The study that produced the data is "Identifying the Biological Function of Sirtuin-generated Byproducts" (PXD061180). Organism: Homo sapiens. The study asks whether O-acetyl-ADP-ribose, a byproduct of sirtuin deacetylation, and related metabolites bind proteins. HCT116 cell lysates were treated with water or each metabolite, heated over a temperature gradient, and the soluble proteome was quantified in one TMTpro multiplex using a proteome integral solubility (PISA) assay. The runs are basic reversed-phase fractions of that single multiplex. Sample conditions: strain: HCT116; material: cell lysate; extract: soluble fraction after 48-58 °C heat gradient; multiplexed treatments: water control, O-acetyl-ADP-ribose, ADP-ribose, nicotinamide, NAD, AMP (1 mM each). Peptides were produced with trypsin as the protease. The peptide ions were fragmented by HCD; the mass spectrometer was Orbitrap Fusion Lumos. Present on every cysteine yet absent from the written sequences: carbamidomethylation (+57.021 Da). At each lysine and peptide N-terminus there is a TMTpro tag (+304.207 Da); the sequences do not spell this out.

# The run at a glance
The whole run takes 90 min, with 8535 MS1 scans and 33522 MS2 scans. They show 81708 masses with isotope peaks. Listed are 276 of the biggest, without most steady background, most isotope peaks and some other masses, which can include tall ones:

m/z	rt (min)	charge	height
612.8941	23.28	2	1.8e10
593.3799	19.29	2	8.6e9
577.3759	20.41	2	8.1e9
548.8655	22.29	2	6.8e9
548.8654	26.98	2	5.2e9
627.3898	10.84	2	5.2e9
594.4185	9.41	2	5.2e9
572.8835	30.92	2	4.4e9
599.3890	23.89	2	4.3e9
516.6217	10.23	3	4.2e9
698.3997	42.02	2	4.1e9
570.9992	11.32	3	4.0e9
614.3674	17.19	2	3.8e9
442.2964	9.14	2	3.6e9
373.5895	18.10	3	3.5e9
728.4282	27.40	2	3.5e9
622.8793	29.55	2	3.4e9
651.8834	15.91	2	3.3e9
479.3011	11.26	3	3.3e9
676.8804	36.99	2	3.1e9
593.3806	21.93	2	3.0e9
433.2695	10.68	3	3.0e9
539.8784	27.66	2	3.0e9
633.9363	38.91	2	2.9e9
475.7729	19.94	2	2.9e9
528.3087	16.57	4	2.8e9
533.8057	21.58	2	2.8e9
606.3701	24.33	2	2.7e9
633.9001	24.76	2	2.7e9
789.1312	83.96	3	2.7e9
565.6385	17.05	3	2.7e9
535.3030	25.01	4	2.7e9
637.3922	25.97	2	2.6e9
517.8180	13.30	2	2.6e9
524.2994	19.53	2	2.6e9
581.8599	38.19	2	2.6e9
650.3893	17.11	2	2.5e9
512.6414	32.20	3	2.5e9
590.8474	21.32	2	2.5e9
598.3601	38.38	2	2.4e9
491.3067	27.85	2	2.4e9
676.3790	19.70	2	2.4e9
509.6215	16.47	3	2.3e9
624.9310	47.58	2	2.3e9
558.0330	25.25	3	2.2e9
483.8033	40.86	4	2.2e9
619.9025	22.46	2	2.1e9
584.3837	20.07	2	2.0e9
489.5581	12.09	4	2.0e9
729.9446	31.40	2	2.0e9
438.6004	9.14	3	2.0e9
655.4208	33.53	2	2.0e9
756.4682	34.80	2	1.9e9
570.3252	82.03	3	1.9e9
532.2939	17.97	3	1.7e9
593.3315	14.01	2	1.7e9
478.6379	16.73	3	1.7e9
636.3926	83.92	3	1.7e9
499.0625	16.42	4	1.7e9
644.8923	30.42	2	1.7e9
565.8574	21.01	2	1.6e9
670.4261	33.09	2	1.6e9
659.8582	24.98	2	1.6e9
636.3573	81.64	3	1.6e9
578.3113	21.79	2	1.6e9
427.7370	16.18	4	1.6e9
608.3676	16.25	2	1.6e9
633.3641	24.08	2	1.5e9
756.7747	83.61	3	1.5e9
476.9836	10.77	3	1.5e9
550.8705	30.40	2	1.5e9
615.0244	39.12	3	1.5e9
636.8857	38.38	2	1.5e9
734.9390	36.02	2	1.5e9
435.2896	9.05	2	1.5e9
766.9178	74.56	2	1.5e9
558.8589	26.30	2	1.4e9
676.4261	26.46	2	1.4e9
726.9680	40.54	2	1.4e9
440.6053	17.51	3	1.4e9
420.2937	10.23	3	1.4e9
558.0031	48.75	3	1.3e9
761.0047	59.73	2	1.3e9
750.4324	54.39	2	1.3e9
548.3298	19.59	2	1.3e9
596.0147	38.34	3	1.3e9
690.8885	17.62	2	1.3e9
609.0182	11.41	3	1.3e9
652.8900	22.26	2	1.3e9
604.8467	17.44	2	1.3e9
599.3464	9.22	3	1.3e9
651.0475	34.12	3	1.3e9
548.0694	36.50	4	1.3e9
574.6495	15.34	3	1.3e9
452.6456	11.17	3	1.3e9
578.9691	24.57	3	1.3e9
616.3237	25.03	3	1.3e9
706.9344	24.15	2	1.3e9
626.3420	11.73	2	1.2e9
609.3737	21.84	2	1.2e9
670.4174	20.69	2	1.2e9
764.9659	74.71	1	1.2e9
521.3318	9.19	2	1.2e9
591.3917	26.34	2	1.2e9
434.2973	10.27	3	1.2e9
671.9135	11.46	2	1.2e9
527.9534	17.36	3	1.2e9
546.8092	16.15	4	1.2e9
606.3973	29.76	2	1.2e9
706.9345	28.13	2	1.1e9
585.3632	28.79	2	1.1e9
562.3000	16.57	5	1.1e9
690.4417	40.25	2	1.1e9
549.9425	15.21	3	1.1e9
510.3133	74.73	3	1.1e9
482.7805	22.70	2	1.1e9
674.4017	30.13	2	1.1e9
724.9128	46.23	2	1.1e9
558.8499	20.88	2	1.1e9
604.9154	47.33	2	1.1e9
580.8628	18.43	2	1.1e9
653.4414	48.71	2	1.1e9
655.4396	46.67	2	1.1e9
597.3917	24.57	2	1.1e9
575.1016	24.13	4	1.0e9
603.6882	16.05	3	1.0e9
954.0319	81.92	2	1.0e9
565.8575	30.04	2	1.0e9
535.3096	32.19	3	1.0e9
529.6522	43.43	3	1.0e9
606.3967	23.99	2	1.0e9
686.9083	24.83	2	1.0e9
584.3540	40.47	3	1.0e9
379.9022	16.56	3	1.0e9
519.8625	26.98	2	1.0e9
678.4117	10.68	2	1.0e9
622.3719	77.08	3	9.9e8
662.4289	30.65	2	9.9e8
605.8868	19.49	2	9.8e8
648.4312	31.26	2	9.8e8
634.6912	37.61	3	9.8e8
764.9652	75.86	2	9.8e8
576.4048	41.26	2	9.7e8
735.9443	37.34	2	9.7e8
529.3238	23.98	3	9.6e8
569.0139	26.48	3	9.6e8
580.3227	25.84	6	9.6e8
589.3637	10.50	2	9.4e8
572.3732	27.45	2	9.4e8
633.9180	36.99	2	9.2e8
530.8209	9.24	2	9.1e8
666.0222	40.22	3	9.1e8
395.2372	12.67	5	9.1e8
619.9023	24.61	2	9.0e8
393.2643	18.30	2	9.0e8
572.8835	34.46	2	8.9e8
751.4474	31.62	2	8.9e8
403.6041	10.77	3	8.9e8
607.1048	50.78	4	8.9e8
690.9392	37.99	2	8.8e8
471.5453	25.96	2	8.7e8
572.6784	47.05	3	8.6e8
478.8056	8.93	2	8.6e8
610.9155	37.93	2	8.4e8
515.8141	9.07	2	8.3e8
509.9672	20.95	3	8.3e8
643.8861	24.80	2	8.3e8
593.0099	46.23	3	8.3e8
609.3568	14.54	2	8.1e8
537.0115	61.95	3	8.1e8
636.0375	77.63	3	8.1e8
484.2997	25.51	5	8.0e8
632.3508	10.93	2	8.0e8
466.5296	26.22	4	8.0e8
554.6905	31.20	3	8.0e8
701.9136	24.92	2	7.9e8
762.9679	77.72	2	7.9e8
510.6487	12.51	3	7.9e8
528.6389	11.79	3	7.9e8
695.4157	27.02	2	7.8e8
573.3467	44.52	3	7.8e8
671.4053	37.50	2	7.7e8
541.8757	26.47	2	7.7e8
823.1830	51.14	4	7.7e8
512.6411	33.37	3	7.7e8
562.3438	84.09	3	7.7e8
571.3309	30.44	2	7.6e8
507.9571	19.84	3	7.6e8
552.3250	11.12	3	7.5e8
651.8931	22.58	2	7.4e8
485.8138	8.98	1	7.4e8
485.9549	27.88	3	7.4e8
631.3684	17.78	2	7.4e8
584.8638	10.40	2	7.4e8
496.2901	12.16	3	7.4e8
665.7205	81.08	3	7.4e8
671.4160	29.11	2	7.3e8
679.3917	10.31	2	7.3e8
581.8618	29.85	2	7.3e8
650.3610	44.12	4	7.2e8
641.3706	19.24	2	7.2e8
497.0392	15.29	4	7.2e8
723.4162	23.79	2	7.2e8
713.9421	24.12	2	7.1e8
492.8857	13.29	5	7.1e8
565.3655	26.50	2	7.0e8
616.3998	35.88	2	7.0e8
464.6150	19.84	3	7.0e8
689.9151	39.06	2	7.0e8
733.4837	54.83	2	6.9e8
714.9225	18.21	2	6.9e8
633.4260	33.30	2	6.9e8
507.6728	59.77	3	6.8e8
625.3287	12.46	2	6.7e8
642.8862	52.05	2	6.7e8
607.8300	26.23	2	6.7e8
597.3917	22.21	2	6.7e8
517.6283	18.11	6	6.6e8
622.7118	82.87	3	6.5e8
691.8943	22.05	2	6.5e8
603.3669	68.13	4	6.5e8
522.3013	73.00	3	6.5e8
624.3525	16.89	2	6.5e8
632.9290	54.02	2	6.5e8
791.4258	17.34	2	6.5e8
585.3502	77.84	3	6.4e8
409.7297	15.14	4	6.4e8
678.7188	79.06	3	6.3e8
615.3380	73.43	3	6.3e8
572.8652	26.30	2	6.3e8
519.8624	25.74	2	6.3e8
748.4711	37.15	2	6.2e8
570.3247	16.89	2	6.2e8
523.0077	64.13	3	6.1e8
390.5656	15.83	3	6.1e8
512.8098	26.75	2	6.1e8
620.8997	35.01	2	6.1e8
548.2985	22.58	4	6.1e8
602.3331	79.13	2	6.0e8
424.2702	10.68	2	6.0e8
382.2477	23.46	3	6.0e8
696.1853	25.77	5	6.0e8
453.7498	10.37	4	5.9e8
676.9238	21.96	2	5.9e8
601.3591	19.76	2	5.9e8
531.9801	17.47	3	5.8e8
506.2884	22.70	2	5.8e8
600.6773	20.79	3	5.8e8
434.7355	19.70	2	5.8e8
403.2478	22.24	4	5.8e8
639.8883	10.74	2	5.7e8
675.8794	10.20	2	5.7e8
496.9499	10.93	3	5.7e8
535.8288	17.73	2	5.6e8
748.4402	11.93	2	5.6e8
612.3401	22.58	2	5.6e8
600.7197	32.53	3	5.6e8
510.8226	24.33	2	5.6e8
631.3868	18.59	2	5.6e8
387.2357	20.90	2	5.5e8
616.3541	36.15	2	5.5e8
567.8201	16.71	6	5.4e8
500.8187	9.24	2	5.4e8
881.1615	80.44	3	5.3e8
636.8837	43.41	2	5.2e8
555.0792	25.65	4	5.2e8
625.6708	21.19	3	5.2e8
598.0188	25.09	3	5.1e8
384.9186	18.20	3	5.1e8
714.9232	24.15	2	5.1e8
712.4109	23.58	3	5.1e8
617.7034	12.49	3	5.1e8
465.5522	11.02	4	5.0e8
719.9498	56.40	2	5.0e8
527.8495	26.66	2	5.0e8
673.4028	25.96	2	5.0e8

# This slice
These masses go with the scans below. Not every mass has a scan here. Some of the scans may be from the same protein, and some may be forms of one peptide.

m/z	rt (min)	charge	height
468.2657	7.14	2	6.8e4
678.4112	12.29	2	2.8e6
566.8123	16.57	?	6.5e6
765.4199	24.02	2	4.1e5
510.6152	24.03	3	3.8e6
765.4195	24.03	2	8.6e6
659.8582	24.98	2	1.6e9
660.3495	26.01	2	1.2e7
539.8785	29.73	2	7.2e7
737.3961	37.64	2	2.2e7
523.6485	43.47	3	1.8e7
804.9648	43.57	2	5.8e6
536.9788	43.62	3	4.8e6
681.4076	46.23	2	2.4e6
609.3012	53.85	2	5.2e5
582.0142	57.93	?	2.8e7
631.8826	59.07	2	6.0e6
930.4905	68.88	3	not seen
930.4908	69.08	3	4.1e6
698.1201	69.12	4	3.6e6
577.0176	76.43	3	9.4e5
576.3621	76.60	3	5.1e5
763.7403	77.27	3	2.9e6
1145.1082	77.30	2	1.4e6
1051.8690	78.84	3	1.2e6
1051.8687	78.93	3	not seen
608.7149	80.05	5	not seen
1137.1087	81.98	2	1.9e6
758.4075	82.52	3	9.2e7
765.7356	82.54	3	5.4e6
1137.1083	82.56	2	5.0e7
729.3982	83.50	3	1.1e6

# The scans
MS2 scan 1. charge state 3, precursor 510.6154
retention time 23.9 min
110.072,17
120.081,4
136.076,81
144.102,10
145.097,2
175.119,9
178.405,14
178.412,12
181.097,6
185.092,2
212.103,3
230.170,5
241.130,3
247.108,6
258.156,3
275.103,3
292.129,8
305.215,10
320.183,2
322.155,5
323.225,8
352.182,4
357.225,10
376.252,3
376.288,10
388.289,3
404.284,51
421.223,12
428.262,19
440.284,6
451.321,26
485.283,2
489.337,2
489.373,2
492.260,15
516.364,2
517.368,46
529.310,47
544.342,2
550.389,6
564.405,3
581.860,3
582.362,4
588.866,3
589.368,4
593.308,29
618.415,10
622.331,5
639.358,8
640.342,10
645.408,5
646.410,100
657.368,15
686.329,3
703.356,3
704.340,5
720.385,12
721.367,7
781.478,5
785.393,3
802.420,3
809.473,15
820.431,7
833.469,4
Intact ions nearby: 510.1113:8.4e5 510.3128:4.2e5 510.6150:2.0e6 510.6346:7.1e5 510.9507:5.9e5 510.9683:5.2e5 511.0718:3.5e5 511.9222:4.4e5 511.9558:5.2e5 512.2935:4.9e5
Peak labels: y1 +R 175.119 | y2 +M[Oxidation] 322.155 | y3 +V 421.223 | y4 +A 492.260 | y5 +T 593.308 | y6 +Q 721.367 | b1 +V 404.284 | b2 +L 517.368 | b3 +E 646.410 | b4 +Y 809.473 | y2-CH4SO 258.156 | y3-CH4SO 357.225 | y4-CH4SO 428.262 | y5-CH4SO 529.310 | y6-CH4SO 657.368 | y6-H2O 703.356 | y6-NH3 704.340 | y6-H2O++ 352.182 | y7-CH4SO 820.431 | a1 376.288 | a2 489.373 | a3 618.415 | a4 781.478 | internal YQ 292.129 | imm. Y 136.076 | whole tag 305.215
Match: VLEYQTAVM[Oxidation]R (prob. 99%)
From: Coatomer subunit beta' (COPB2, P35606)

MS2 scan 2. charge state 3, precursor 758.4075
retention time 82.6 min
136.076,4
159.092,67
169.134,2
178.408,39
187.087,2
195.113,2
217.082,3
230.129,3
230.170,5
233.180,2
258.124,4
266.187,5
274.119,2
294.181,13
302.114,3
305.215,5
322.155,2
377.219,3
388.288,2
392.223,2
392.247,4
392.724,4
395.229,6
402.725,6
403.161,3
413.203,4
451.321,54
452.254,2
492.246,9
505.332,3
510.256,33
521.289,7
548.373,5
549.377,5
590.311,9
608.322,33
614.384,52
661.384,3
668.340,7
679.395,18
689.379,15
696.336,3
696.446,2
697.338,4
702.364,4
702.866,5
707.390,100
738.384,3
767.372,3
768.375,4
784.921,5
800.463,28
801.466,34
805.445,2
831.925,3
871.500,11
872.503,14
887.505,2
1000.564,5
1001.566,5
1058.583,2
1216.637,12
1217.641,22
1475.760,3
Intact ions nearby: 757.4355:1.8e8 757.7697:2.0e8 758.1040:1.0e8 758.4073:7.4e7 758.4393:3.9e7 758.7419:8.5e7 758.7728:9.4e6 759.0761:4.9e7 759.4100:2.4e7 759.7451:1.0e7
Peak labels: y1 +K 451.321 | y2 +Y 614.384 | y3 +W 800.463 | y4 +A 871.500 | b1 +S 392.247 | b2 +E 521.289 | b3 +S 608.322 | b4 +V 707.390 | b7 +PPV 1000.564 | b9 +TD 1216.637 | y3-NH3++ 392.223 | b3-H2O 590.311 | b4-H2O 689.379 | a4 679.395 | internal PP 195.113 | internal ES 217.082 | internal WA-CO 230.129 | internal WA 258.124 | internal DW-CO 274.119 | internal VPP 294.181 | internal DW 302.114 | internal PPVT 395.229 | internal TDW 403.161 | internal ESVP 413.203 | internal PPVTD 510.256 | internal PPVTDW 696.336 | imm. Y 136.076 | imm. W 159.092 | whole tag 305.215 | b7 iso1 1001.566
Match: SESVPPVTDWAWYK (prob. 99%)
From: Basigin (BSG, P35613)

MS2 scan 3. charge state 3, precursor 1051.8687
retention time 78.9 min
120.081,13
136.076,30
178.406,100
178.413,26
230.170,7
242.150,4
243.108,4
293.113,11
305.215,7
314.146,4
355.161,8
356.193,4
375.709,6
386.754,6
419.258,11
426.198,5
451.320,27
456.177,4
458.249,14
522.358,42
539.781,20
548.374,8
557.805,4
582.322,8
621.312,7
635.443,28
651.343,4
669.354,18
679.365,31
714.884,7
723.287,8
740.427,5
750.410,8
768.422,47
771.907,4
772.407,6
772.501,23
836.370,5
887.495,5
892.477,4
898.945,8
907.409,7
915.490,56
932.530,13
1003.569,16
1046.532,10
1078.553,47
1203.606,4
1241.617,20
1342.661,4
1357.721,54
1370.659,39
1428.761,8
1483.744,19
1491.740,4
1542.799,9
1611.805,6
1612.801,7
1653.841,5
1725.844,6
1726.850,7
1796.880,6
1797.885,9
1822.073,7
Peak labels: y1 +K 451.320 | y2 +A 522.358 | y3 +L 635.443 | y4 +H 772.501 | y4++ 386.754 | y5 +C 932.530 | y6 +A 1003.569 | y9 +PEQ 1357.721 | y9++ 679.365 | y10 +A 1428.761 | y10++ 714.884 | y11 +N 1542.799 | y11++ 771.907 | y13++ +IQ 892.477 | b1 +N 419.258 | b2 +Y 582.322 | b3 +S 669.354 | b4 +V 768.422 | b5 +F 915.490 | b6 +Y 1078.553 | b7 +Y 1241.617 | b8 +E 1370.659 | b9 +I 1483.744 | b10 +Q 1611.805 | b11 +N 1725.844 | b12 +A 1796.880 | y7-NH3++ 557.805 | y12-NH3 1653.841 | b3-H2O 651.343 | b4-H2O 750.410 | a4 740.427 | a5 887.495 | a8 1342.661 | internal IQ 242.150 | internal QN 243.108 | internal YE 293.113 | internal QNA 314.146 | internal PEQ 355.161 | internal IQN 356.193 | internal APEQ 426.198 | internal YYE 456.177 | internal PEQACH 723.287 | imm. F 120.081 | imm. Y 136.076 | whole tag 305.215 | y11++ iso1 772.407 | b10 iso1 1612.801 | b11 iso1 1726.850 | b12 iso1 1797.885
Match: NYSVFYYEIQNAPEQACHLAK (prob. 99%)
From: 14-3-3 protein gamma (YWHAG, P61981)

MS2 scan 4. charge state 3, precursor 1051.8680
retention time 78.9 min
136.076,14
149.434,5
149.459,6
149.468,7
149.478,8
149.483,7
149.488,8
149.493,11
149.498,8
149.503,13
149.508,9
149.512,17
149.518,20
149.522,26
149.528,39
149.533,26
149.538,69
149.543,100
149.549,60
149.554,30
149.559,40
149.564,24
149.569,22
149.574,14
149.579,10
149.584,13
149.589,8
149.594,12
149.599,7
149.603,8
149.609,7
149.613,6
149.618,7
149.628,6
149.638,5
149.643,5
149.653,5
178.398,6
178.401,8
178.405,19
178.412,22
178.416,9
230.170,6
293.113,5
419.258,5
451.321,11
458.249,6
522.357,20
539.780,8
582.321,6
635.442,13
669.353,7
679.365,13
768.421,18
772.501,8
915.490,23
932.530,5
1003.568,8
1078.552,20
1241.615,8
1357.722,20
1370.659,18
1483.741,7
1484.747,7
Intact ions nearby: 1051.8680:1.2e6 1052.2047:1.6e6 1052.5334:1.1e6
Same precursor as scan 3 and at about the same time. Shared peaks include scan 3's y1, y2, y3, y4, y5, y6, y9 and y9++.
Peak labels: y1 +K 451.321 | y2 +A 522.357 | y3 +L 635.442 | y4 +H 772.501 | y5 +C 932.530 | y6 +A 1003.568 | y9 +PEQ 1357.722 | y9++ 679.365 | b1 +N 419.258 | b2 +Y 582.321 | b3 +S 669.353 | b4 +V 768.421 | b5 +F 915.490 | b6 +Y 1078.552 | b7 +Y 1241.615 | b8 +E 1370.659 | b9 +I 1483.741 | imm. Y 136.076 | b9 iso1 1484.747
Match: NYSVFYYEIQNAPEQACHLAK (prob. 99%)
From: 14-3-3 protein gamma (YWHAG, P61981)

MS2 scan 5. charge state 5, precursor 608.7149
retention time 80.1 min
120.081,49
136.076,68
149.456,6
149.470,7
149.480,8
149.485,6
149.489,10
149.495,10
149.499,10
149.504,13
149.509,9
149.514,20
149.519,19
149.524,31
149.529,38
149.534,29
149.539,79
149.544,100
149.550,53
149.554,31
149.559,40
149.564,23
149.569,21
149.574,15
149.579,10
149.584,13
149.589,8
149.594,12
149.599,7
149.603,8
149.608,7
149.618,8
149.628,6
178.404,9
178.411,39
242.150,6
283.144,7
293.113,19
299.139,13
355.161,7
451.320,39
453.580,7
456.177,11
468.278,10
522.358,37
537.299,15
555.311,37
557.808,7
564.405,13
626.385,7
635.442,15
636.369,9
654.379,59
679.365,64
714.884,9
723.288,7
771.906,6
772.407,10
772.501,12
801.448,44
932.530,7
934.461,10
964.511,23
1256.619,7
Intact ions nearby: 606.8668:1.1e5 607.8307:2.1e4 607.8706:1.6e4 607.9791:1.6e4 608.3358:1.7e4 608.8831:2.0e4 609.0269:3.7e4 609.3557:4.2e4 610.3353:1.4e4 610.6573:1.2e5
Compared with scan 4, the neutral mass is about 114.04 Da lighter. Recurring here: scan 4's y1, y2, y3, y4, y5 and y9++. Shifted by that mass: scan 4's b2 to 468.278 (b1 here), b3 to 555.311 (b2 here), b4 to 654.379 (b3 here), b5 to 801.448 (b4 here), b6 to 964.511 (b5 here).
Peak labels: y1 +K 451.320 | y2 +A 522.358 | y3 +L 635.442 | y4 +H 772.501 | y5 +C 932.530 | y9++ 679.365 | y10++ +A 714.884 | y11++ +N 771.906 | b1 +Y 468.278 | b2 +S 555.311 | b3 +V 654.379 | b4 +F 801.448 | b5 +Y 964.511 | b7 +YE 1256.619 | y7-NH3++ 557.808 | b2-H2O 537.299 | b3-H2O 636.369 | a3 626.385 | internal PEQ 355.161 | internal YYE 456.177 | internal PEQACH 723.288 | imm. F 120.081 | imm. Y 136.076 | y11++ iso1 772.407
Match: YSVFYYEIQNAPEQACHLAK (prob. 99%)
From: 14-3-3 protein gamma (YWHAG, P61981)

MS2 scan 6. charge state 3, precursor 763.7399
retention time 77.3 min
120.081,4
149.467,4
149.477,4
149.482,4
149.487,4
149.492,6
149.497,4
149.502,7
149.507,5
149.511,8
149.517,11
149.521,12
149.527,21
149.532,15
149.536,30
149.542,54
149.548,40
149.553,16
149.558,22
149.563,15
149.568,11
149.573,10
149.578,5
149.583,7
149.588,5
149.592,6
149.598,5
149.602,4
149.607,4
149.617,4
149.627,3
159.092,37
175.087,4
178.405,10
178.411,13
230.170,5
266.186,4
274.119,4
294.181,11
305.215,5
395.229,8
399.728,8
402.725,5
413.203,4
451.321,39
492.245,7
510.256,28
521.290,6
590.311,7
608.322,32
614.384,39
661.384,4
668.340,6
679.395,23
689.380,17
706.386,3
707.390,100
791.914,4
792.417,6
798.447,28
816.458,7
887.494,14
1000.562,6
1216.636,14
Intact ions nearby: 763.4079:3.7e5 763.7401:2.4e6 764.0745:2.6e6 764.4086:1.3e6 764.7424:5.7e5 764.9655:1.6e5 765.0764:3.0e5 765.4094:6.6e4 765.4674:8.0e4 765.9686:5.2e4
Against scan 2, this peptide measures about 16.00 Da heavier. Shared peaks include that scan's b2, b3, b4, b7, b9, y1 and y2. Moved by the same mass: that scan's y3 to 816.458, y4 to 887.494.
Peak labels: y1 +K 451.321 | y2 +Y 614.384 | y3 +W[Oxidation] 816.458 | y4 +A 887.494 | y10++ 791.914 | b2 +SE 521.290 | b3 +S 608.322 | b4 +V 707.390 | b7 +PPV 1000.562 | b9 +TD 1216.636 | y3-H2O 798.447 | b3-H2O 590.311 | b4-H2O 689.380 | a4 679.395 | internal VPP 294.181 | internal PPVT 395.229 | internal ESVP 413.203 | internal PPVTD 510.256 | imm. W 159.092 | whole tag 305.215 | y10++ iso1 792.417
Match: SESVPPVTDWAW[Oxidation]YK (prob. 90%)
From: Basigin (BSG, P35613)

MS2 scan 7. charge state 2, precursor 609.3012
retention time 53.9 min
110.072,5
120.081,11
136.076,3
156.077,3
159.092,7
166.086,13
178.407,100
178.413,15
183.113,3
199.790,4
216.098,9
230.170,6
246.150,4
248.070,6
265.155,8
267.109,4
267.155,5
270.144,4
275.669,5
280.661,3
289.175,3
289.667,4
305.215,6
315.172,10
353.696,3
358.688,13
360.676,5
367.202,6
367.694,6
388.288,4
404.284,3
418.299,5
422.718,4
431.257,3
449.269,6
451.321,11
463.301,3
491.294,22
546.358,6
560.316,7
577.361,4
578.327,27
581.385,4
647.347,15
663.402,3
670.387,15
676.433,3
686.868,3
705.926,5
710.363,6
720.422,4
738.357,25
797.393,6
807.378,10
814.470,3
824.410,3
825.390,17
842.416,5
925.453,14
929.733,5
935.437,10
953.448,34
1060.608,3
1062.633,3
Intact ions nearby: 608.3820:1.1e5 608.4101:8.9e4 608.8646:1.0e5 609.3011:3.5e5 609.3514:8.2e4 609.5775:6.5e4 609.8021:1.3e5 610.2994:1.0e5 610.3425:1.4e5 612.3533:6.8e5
Peak labels: y1 +F 166.086 | y2 +V 265.155 | b1 +W 491.294 | b2 +S 578.327 | b3 +C 738.357 | b4 +S 825.390 | b5 +Q 953.448 | b2-H2O 560.316 | b4-H2O 807.378 | b5-H2O 935.437 | a1 463.301 | a3 710.363 | a4 797.393 | a5 925.453 | imm. F 120.081 | imm. W 159.092 | whole tag 305.215
Match: WSCSQVF (prob. 99%)
From: Coatomer subunit beta' (COPB2, P35606)

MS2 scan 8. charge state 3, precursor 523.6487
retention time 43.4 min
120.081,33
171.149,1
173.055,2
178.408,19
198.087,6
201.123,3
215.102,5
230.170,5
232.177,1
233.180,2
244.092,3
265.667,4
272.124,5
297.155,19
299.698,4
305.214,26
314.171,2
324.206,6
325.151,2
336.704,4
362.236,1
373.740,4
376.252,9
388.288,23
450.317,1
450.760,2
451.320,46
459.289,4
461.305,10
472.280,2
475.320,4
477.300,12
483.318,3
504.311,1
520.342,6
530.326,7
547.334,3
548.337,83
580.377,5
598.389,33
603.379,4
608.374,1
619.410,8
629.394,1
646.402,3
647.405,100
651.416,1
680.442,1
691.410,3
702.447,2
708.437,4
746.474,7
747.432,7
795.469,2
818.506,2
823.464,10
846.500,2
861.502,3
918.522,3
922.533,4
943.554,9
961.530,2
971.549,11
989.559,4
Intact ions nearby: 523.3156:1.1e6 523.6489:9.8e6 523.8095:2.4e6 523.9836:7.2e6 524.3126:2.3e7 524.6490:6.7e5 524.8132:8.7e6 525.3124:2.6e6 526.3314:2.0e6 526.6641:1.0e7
Peak labels: none made
Match: unassigned

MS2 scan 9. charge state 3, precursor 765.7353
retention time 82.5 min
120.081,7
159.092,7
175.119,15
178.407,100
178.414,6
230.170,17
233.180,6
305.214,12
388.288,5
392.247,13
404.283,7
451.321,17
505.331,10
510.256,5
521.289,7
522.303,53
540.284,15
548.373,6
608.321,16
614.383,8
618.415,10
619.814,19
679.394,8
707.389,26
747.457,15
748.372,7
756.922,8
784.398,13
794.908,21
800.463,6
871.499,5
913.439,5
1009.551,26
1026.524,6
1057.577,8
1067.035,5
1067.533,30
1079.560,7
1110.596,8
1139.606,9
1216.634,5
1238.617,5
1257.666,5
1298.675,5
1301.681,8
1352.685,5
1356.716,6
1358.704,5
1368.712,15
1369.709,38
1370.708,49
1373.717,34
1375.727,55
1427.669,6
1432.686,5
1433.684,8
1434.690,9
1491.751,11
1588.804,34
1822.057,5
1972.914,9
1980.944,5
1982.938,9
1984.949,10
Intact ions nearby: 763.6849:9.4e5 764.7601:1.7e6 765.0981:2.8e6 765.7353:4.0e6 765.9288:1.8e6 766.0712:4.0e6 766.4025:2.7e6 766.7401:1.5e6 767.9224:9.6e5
Compared with scan 2, this peptide measures about 21.98 Da heavier. The peaks in common include that scan's b1, b2, b3, b4, y1, y2, y3 and y4. Moved by the same mass: scan 2's b9 to 1238.617.
Peak labels: y1 +K 451.321 | y2 +Y 614.383 | y3 +W 800.463 | y4 +A 871.499 | y5 +W 1057.577 | y9 1491.751 | y10 +P 1588.804 | y10++ 794.908 | b1 +S 392.247 | b2 +E 521.289 | b3 +S 608.321 | b4 +V 707.389 | b9 1238.617 | a4 679.394 | imm. W 159.092 | whole tag 305.214
Match: SESVPPVTDWAWYK plus a sodium ion in place of a proton (+21.982 Da), site not determined (prob. 90%)
From: Basigin (BSG, P35613)

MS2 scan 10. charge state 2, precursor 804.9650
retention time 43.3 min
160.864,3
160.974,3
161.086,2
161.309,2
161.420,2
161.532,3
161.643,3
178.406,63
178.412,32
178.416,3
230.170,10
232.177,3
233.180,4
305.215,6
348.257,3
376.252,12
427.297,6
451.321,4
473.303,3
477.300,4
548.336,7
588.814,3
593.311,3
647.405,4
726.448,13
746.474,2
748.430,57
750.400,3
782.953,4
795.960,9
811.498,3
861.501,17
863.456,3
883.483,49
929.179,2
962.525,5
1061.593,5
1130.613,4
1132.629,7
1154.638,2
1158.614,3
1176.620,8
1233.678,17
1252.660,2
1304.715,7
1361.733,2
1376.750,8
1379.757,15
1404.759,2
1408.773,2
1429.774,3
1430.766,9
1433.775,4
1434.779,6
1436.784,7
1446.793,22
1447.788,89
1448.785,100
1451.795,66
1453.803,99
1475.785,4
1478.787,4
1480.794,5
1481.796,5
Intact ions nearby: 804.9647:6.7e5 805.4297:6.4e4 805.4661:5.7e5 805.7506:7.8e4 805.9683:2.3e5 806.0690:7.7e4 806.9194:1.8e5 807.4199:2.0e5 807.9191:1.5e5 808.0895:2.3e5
Peak labels: y1 +K 451.321 | y4 +GAF 726.448 | y5 +D[Cation:Na] 863.456 | y6 +V 962.525 | y7 +V 1061.593 | y8 +A 1132.629 | y9 +T 1233.678 | b1 +A 376.252 | b2 +T 477.300 | b3 +A 548.336 | b4 +V 647.405 | b5 +V 746.474 | b6 +D[Cation:Na] 883.483 | b9 +GAF 1158.614 | a1 348.257 | a9 1130.613 | prec-H2O++ 795.960 | whole tag 305.215
Match: ATAVVDGAFK + a sodium ion in place of a proton (+21.982 Da) (site open) (prob. 90%)
From: Peroxiredoxin-2 (PRDX2, P32119)

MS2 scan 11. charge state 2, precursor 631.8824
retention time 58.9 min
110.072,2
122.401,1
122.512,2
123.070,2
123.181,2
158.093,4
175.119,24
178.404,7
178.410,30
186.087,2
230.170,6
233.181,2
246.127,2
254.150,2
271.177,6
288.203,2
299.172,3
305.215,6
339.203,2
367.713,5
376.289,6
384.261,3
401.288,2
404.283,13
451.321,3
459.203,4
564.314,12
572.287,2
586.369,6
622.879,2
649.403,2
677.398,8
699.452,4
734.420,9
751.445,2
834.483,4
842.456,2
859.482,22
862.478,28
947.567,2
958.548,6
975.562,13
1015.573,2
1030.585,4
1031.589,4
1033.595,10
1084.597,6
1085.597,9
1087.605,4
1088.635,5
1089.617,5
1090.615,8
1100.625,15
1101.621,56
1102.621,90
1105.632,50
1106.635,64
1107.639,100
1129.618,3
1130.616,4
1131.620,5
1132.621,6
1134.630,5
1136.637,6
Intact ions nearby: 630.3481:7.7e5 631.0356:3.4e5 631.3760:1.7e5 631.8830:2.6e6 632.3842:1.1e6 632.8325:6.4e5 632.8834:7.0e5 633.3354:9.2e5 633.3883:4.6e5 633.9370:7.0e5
Peak labels: y1 +R 175.119 | y2 +L 288.203 | y3 +I 401.288 | y5 +GQ 586.369 | y6 +I 699.452 | y7 +C 859.482 | b1 +V 404.283 | b2 +C 564.314 | b3 +I 677.398 | b4 +G 734.420 | b5 +Q 862.478 | b6 +I 975.562 | y1-NH3 158.093 | y2-NH3 271.177 | y3-NH3 384.261 | y7-NH3 842.456 | a1 376.289 | a3 649.403 | a5 834.483 | a6 947.567 | prec-H2O++ 622.879 | internal IGQ 299.172 | internal CIGQ 459.203 | whole tag 305.215
Match: VCIGQILR (prob. 99%)
From: Focadhesin (FOCAD, Q5VW36)

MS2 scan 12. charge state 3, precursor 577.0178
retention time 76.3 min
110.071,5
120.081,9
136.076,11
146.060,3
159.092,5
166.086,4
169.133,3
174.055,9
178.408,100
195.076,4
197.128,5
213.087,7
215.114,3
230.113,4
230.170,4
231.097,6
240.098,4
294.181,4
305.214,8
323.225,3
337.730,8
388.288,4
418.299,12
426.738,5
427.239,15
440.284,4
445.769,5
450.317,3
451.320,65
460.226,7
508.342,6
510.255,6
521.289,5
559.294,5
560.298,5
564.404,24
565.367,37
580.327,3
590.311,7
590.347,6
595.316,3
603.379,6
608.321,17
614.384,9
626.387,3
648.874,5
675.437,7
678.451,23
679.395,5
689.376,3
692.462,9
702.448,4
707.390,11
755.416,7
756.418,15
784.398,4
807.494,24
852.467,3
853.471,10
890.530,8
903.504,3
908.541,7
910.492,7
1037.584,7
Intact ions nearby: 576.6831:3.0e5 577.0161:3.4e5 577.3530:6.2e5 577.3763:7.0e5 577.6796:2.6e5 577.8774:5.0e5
Peak labels: y1 +K 451.320 | y2 +L 564.404 | y3 +Q 692.462 | b1 +L 418.299 | b2 +F 565.367 | b3 +L 678.451 | b4 +E 807.494 | b5 +T 908.541 | b6 +E 1037.584 | y3-NH3 675.437 | b5-H2O 890.530 | imm. F 120.081 | whole tag 305.214
Match: LFLETEQLK (prob. 99%)
From: CD166 antigen (ALCAM, Q13740)

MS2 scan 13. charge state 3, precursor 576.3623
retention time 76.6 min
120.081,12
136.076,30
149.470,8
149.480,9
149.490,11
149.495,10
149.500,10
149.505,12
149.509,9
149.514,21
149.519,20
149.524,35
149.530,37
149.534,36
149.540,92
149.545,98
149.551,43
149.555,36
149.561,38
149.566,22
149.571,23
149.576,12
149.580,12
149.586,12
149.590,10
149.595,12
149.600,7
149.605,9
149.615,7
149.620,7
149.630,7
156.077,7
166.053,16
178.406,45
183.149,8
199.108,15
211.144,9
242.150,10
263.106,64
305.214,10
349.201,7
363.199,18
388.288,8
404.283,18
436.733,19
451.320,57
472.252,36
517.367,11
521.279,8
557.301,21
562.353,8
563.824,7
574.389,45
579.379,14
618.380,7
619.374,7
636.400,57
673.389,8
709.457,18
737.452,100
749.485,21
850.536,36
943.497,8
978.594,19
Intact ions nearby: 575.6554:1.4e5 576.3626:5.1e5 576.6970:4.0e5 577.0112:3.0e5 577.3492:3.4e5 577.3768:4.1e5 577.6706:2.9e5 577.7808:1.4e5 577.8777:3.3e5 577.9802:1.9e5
Peak labels: y1 +K 451.320 | y2 +Q 579.379 | y3 +G 636.400 | y4 +L 749.485 | b1 +V 404.283 | b2 +L 517.367 | b3 +G 574.389 | b4 +Y 737.452 | b5 +I 850.536 | b6 +Q 978.594 | y2-NH3 562.353 | y3-NH3 619.374 | a4 709.457 | imm. Y 136.076 | whole tag 305.214
Match: VLGYIQLGQK (prob. 99%)
From: Aldehyde dehydrogenase X, mitochondrial (ALDH1B1, P30837)

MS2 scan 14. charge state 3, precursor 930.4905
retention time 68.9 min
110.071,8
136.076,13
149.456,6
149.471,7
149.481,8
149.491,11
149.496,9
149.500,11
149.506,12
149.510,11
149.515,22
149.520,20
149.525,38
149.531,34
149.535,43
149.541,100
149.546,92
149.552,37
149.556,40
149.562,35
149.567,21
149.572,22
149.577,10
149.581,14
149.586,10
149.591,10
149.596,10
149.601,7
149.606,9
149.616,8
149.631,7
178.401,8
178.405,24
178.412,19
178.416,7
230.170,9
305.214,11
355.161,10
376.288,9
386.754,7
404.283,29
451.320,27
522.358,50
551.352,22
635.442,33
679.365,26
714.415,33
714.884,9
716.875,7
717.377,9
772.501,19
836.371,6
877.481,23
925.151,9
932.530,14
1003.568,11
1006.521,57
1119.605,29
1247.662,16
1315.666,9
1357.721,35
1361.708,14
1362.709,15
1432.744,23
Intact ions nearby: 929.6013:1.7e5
Relative to scan 5, this peptide measures about 250.09 Da lighter. Recurring here: scan 5's y1, y2, y3, y4, y5, y9++ and y10++. Shifted by that mass: that scan's b3 to 404.283 (b1 here), b4 to 551.352 (b2 here), b5 to 714.415 (b3 here), b7 to 1006.521 (b5 here).
Peak labels: y1 +K 451.320 | y2 +A 522.358 | y3 +L 635.442 | y4 +H 772.501 | y4++ 386.754 | y5 +C 932.530 | y6 +A 1003.568 | y9 +PEQ 1357.721 | y9++ 679.365 | y10++ +A 714.884 | b1 +V 404.283 | b2 +F 551.352 | b3 +Y 714.415 | b4 +Y 877.481 | b5 +E 1006.521 | b6 +I 1119.605 | b7 +Q 1247.662 | b8 +N 1361.708 | b9 +A 1432.744 | a1 376.288 | internal PEQ 355.161 | imm. H 110.071 | imm. Y 136.076 | whole tag 305.214 | b8 iso1 1362.709
Match: VFYYEIQNAPEQACHLAK (prob. 99%)
From: 14-3-3 protein gamma (YWHAG, P61981)

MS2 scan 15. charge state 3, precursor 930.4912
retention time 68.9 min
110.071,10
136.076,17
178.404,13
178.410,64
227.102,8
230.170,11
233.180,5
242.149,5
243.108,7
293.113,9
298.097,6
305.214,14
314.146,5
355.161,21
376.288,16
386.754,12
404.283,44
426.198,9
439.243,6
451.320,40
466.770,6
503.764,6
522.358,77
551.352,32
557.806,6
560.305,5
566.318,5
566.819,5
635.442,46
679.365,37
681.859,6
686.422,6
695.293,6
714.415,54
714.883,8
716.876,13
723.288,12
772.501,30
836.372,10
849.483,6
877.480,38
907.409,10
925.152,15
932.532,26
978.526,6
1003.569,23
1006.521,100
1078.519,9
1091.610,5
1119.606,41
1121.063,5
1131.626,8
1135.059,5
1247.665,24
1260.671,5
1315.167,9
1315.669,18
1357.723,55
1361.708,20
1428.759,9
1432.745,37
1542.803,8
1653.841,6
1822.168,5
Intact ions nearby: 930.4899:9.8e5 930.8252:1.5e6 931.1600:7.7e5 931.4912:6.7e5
The same precursor as scan 14 and at about the same time. Recurring here: that scan's y3, y4, y4++, y5, y6, y9, y9++ and y10++.
Peak labels: y1 +K 451.320 | y2 +A 522.358 | y3 +L 635.442 | y4 +H 772.501 | y4++ 386.754 | y5 +C 932.532 | y5++ 466.770 | y6 +A 1003.569 | y7 +Q 1131.626 | y7++ 566.318 | y8 +E 1260.671 | y9 +P 1357.723 | y9++ 679.365 | y10 +A 1428.759 | y10++ 714.883 | y11 +N 1542.803 | b1 +V 404.283 | b2 +F 551.352 | b3 +Y 714.415 | b4 +Y 877.480 | b5 +E 1006.521 | b6 +I 1119.606 | b7 +Q 1247.665 | b8 +N 1361.708 | b9 +A 1432.745 | y7-NH3++ 557.806 | y12-NH3 1653.841 | a1 376.288 | a3 686.422 | a4 849.483 | a5 978.526 | a6 1091.610 | internal PE 227.102 | internal IQ 242.149 | internal QN 243.108 | internal YE 293.113 | internal CH 298.097 | internal QNA 314.146 | internal PEQ 355.161 | internal APEQ 426.198 | internal PEQACH 723.288 | imm. H 110.071 | imm. Y 136.076 | whole tag 305.214 | y7++ iso1 566.819
Match: VFYYEIQNAPEQACHLAK (prob. 99%)
From: 14-3-3 protein gamma (YWHAG, P61981)

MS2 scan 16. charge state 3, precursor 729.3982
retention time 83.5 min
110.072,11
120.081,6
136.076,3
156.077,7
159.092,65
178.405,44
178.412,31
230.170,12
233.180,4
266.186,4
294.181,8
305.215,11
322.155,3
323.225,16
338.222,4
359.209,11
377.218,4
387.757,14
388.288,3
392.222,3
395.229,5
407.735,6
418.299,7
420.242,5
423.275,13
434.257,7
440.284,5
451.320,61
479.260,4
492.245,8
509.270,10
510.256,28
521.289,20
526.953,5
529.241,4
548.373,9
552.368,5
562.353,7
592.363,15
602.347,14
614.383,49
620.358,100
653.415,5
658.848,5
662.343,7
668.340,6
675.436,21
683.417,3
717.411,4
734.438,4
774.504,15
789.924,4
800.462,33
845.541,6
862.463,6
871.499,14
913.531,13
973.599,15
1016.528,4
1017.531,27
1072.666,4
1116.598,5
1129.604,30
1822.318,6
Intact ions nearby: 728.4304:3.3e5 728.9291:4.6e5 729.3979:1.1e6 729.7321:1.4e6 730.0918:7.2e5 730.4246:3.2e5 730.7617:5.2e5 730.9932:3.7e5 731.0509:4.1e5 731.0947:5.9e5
Relative to scan 2, the neutral mass is about 87.03 Da lighter. The peaks in common include that scan's y1, y2, y3 and y4. Moved by the same mass: scan 2's b2 to 434.257 (b1 here), b3 to 521.289 (b2 here), b4 to 620.358 (b3 here), b7 to 913.531 (b6 here), b9 to 1129.604 (b8 here).
Peak labels: y1 +K 451.320 | y2 +Y 614.383 | y3 +W 800.462 | y4 +A 871.499 | b1 +E 434.257 | b2 +S 521.289 | b3 +V 620.358 | b4 +P 717.411 | b6 +PV 913.531 | b8 +TD 1129.604 | y3-NH3++ 392.222 | b3-H2O 602.347 | a3 592.363 | internal VPP 294.181 | internal PPVT 395.229 | internal PPVTD 510.256 | imm. Y 136.076 | imm. W 159.092 | whole tag 305.215
Match: ESVPPVTDWAWYK (prob. 99%)
From: Basigin (BSG, P35613)

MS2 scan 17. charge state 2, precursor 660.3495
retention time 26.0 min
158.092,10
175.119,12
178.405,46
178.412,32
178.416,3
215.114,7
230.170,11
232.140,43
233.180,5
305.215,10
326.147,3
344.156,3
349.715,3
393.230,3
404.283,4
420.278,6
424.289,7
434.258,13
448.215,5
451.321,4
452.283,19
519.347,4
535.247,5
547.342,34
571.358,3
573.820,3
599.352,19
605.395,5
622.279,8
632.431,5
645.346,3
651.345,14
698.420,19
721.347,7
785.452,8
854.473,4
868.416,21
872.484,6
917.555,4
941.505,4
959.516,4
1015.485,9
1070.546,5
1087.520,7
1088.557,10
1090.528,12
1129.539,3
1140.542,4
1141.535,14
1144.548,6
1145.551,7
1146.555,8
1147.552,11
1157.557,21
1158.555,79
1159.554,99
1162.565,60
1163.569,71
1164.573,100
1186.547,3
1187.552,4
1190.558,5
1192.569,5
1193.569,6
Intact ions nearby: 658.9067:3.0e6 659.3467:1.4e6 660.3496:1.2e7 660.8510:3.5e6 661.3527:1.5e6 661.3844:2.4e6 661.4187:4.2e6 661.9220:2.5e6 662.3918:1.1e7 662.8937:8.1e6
Peak labels: y1 +R 175.119 | y2 +G 232.140 | y4 +SQ[Deamidated] 448.215 | y5 +S 535.247 | y6 +S 622.279 | y7 +V 721.347 | y8 +F 868.416 | b1 +F 452.283 | b2 +F 599.352 | b3 +V 698.420 | b4 +S 785.452 | b5 +S 872.484 | b6 +S 959.516 | b7 +Q[Deamidated] 1088.557 | y1-NH3 158.092 | y2-NH3 215.114 | y3-NH3 344.156 | b5-H2O 854.473 | b6-H2O 941.505 | b7-H2O 1070.546 | a1 424.289 | a2 571.358 | prec-H2O++ 651.345 | whole tag 305.215
Match: FFVSSSQ[Deamidated]GR (prob. 99%)
From: Basigin (BSG, P35613)

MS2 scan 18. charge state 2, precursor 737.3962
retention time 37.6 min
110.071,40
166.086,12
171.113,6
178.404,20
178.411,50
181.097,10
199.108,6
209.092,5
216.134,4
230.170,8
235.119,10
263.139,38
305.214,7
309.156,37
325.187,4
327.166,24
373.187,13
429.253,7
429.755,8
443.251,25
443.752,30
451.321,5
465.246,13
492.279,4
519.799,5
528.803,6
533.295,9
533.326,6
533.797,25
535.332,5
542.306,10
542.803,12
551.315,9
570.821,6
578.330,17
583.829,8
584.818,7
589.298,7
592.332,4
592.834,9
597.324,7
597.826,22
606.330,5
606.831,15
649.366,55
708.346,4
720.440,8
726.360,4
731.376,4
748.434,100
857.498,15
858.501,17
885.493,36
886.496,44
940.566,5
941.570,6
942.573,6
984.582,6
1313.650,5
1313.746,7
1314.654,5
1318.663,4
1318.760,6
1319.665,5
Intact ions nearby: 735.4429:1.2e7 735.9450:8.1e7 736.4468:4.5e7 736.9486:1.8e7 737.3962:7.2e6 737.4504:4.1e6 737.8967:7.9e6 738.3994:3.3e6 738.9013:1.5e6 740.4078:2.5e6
Peak labels: y1 +F 166.086 | y2 +P 263.139 | y5 +PTQ 589.298 | y6 +H 726.360 | b1 +C 465.246 | b2 +I 578.330 | b3 +A 649.366 | b4 +V 748.434 | b5 +H 885.493 | b5++ 443.251 | b7++ +PT 542.306 | b8++ +Q 606.330 | y3-H2O 373.187 | y6-H2O 708.346 | b7-H2O++ 533.295 | b8-H2O++ 597.324 | a4 720.440 | a5 857.498 | internal AV 171.113 | internal PT-H2O 181.097 | internal PT 199.108 | internal HP 235.119 | internal PTQ-H2O 309.156 | internal PTQ 327.166 | imm. H 110.071 | whole tag 305.214 | b7++ iso1 542.803
Match: CIAVHPTQPF (prob. 99%)
From: Coatomer subunit beta' (COPB2, P35606)

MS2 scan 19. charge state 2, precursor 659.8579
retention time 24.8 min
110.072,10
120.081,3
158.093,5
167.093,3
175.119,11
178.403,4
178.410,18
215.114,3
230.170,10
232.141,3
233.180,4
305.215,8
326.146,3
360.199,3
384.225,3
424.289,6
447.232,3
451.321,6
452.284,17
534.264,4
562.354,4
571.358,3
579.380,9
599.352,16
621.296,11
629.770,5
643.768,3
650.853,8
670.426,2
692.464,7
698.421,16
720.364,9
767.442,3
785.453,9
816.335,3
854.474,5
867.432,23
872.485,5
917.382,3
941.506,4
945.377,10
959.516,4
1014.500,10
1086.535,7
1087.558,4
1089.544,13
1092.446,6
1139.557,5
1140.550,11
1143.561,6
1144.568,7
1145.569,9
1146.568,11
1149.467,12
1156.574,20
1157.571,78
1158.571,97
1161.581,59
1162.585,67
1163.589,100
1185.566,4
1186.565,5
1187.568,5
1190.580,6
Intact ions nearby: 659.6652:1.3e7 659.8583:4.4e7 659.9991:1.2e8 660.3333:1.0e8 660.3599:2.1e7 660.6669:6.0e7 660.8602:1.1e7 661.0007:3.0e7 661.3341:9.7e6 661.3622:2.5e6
Against scan 17, the neutral mass is about 0.98 Da lighter. Recurring here: that scan's b1, b2, b3, b4, b5, b6, y1 and y2. Moved by the same mass: that scan's y4 to 447.232, y5 to 534.264, y6 to 621.296, y7 to 720.364, y8 to 867.432.
Peak labels: y1 +R 175.119 | y2 +G 232.141 | y3 +Q 360.199 | y4 +S 447.232 | y5 +S 534.264 | y6 +S 621.296 | y7 +V 720.364 | y8 +F 867.432 | b1 +F 452.284 | b2 +F 599.352 | b3 +V 698.421 | b4 +S 785.453 | b5 +S 872.485 | b6 +S 959.516 | y1-NH3 158.093 | y2-NH3 215.114 | b4-H2O 767.442 | b5-H2O 854.474 | b6-H2O 941.506 | a1 424.289 | a2 571.358 | a3 670.426 | prec-H2O++ 650.853 | imm. F 120.081 | whole tag 305.215
Match: FFVSSSQGR (prob. 99%)
From: Basigin (BSG, P35613)

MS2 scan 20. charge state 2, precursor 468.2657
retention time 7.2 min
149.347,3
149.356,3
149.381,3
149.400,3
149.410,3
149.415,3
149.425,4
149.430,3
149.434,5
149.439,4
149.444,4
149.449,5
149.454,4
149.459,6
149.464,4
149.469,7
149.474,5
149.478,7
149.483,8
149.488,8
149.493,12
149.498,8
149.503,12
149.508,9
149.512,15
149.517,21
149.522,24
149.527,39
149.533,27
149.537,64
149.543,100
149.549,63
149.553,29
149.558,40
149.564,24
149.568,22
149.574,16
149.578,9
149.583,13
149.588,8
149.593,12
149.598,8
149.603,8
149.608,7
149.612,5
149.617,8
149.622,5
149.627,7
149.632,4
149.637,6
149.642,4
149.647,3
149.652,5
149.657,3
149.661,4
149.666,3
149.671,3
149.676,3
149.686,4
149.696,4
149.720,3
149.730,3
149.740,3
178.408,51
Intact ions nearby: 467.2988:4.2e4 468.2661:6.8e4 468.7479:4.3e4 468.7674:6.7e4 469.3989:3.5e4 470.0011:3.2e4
Peak labels: none made
Match: no peptide assigned

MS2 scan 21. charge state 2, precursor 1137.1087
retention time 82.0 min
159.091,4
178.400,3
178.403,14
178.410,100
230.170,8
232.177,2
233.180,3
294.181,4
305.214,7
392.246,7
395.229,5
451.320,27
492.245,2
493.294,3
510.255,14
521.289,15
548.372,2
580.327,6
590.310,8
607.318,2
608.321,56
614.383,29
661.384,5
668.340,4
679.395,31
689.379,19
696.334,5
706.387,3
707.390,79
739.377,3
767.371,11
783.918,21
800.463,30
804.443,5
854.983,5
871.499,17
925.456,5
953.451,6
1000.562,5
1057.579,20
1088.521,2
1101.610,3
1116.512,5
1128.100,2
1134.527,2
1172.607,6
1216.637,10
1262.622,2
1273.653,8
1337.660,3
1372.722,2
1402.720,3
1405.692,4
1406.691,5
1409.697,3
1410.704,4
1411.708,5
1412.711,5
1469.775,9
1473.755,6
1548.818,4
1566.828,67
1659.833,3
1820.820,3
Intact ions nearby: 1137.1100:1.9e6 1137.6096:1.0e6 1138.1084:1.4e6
Same neutral mass as scan 2, in a different charge state. Recurring here: that scan's b3, b4, b7, b9, y1, y2, y3 and y4.
Peak labels: y1 +K 451.320 | y2 +Y 614.383 | y3 +W 800.463 | y4 +A 871.499 | y5 +W 1057.579 | y6 +D 1172.607 | y7 +T 1273.653 | y8 +V 1372.722 | y9 +P 1469.775 | y10 +P 1566.828 | y10++ 783.918 | b1 +S 392.246 | b2 +E 521.289 | b3 +S 608.321 | b4 +V 707.390 | b5 +P 804.443 | b7 +PV 1000.562 | b8 +T 1101.610 | b9 +D 1216.637 | b10 +W 1402.720 | b11 +A 1473.755 | b12 +W 1659.833 | y10-H2O 1548.818 | b3-H2O 590.310 | b4-H2O 689.379 | a2 493.294 | a3 580.327 | a4 679.395 | prec-H2O++ 1128.100 | internal VPP 294.181 | internal PPVT 395.229 | internal PPVTD 510.255 | internal PPVTDW 696.334 | imm. W 159.091 | whole tag 305.214
Match: SESVPPVTDWAWYK (prob. 99%)
From: Basigin (BSG, P35613)

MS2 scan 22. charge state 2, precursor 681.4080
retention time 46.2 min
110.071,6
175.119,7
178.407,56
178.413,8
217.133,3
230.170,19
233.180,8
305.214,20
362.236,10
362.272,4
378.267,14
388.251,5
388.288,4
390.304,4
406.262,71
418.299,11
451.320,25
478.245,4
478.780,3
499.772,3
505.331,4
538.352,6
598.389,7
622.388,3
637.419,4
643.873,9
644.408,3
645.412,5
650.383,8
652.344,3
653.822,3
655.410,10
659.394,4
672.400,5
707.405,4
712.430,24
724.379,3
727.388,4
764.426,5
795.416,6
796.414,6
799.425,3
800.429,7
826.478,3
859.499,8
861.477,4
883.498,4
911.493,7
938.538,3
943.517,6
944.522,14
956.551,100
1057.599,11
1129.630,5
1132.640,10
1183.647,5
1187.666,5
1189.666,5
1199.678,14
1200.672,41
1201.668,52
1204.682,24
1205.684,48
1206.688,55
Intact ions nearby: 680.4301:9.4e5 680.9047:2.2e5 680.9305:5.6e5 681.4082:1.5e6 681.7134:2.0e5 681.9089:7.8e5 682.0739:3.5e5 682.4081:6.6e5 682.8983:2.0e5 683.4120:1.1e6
Peak labels: y1 +K 451.320 | y2 +F 598.389 | y3 +G 655.410 | y4 +G 712.430 | y5 +F 859.499 | y6 +P 956.551 | y6++ 478.780 | b1 +T 406.262 | b3 +PF 650.383 | b4 +G 707.405 | b5 +G 764.426 | b6 +F 911.493 | a1 378.267 | a3 622.388 | a6 883.498 | prec-H2O++ 672.400 | whole tag 305.214
Match: TPFGGFK (prob. 99%)
From: Aldehyde dehydrogenase X, mitochondrial (ALDH1B1, P30837)

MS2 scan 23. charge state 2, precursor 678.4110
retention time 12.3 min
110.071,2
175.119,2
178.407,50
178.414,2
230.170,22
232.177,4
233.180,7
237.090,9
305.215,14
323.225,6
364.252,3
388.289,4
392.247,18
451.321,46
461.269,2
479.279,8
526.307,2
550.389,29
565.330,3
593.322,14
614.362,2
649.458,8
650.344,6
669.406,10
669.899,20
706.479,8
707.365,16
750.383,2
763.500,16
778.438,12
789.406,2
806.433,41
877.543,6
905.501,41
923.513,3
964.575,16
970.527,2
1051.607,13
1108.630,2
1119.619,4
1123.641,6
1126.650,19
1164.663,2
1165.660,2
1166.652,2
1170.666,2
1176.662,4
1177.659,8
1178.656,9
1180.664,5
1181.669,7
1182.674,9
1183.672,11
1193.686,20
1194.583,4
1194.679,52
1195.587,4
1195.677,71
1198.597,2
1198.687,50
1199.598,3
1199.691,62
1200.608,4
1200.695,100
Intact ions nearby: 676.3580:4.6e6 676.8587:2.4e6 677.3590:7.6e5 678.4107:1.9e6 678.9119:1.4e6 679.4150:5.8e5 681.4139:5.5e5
Peak labels: y1 +K 451.321 | y2 +V 550.389 | y3 +V 649.458 | y4 +G 706.479 | y5 +G 763.500 | y6 +N 877.543 | y7 +S 964.575 | b1 +S 392.247 | b2 +S 479.279 | b3 +N 593.322 | b4 +G 650.344 | b5 +G 707.365 | b6 +V 806.433 | b7 +V 905.501 | b2-H2O 461.269 | b6-NH3 789.406 | a1 364.252 | a3 565.330 | a6 778.438 | prec-H2O++ 669.406 | prec-NH3++ 669.899 | whole tag 305.215
Match: SSNGGVVK (prob. 99%)
From: Polypyrimidine tract-binding protein 1 (PTBP1, P26599)

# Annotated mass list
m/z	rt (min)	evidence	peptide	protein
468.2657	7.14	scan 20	unknown	-
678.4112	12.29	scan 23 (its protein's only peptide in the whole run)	SSNGGVVK	PTBP1 (rests on one peptide)
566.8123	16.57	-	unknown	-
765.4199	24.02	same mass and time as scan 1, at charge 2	VLEYQTAVM[Oxidation]R	COPB2
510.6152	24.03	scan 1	VLEYQTAVM[Oxidation]R	COPB2
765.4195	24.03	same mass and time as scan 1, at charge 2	VLEYQTAVM[Oxidation]R	COPB2
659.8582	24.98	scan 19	FFVSSSQGR	BSG
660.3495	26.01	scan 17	FFVSSSQ[Deamidated]GR	BSG
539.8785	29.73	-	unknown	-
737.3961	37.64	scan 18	CIAVHPTQPF	COPB2
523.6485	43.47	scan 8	unknown	-
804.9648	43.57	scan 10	ATAVVDGAFK, carrying a sodium ion in place of a proton (+21.982 Da) at an undetermined site	PRDX2
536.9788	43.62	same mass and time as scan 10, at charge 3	ATAVVDGAFK with a sodium ion in place of a proton (+21.982 Da); the site is not settled	PRDX2
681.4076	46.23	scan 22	TPFGGFK	ALDH1B1
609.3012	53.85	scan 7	WSCSQVF	COPB2
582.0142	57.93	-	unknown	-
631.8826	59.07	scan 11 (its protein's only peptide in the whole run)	VCIGQILR	FOCAD (rests on one peptide)
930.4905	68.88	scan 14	VFYYEIQNAPEQACHLAK	YWHAG
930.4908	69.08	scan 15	VFYYEIQNAPEQACHLAK	YWHAG
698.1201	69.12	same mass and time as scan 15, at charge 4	VFYYEIQNAPEQACHLAK	YWHAG
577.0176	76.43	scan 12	LFLETEQLK	ALCAM
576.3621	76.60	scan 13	VLGYIQLGQK	ALDH1B1
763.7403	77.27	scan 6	SESVPPVTDWAW[Oxidation]YK	BSG
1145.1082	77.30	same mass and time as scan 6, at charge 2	SESVPPVTDWAW[Oxidation]YK	BSG
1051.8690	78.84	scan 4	NYSVFYYEIQNAPEQACHLAK	YWHAG
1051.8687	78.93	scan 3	NYSVFYYEIQNAPEQACHLAK	YWHAG
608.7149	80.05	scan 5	YSVFYYEIQNAPEQACHLAK	YWHAG
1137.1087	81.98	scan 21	SESVPPVTDWAWYK	BSG
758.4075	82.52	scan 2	SESVPPVTDWAWYK	BSG
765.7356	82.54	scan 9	SESVPPVTDWAWYK with a sodium ion in place of a proton (+21.982 Da) (unlocalised)	BSG
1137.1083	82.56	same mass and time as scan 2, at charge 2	SESVPPVTDWAWYK	BSG
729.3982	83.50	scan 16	ESVPPVTDWAWYK	BSG

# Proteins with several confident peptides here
- Scans 1, 7 and 18: 3 peptides of Coatomer subunit beta' (COPB2, P35606). These scans cover residues 104-113, 132-138 and 591-600 of its 906 residues.
- Scans 2, 6, 9, 16, 17, 19 and 21: 3 peptides of Basigin (BSG, P35613). These scans cover residues 244-257 and 274-282 of its 385 residues.
- Scans 3, 4, 5, 14 and 15: 3 peptides of 14-3-3 protein gamma (YWHAG, P61981). These scans cover residues 178-198 of its 247 residues.
- Scans 13 and 22: 2 peptides of Aldehyde dehydrogenase X, mitochondrial (ALDH1B1, P30837). These scans cover residues 370-379 and 480-486 of its 517 residues.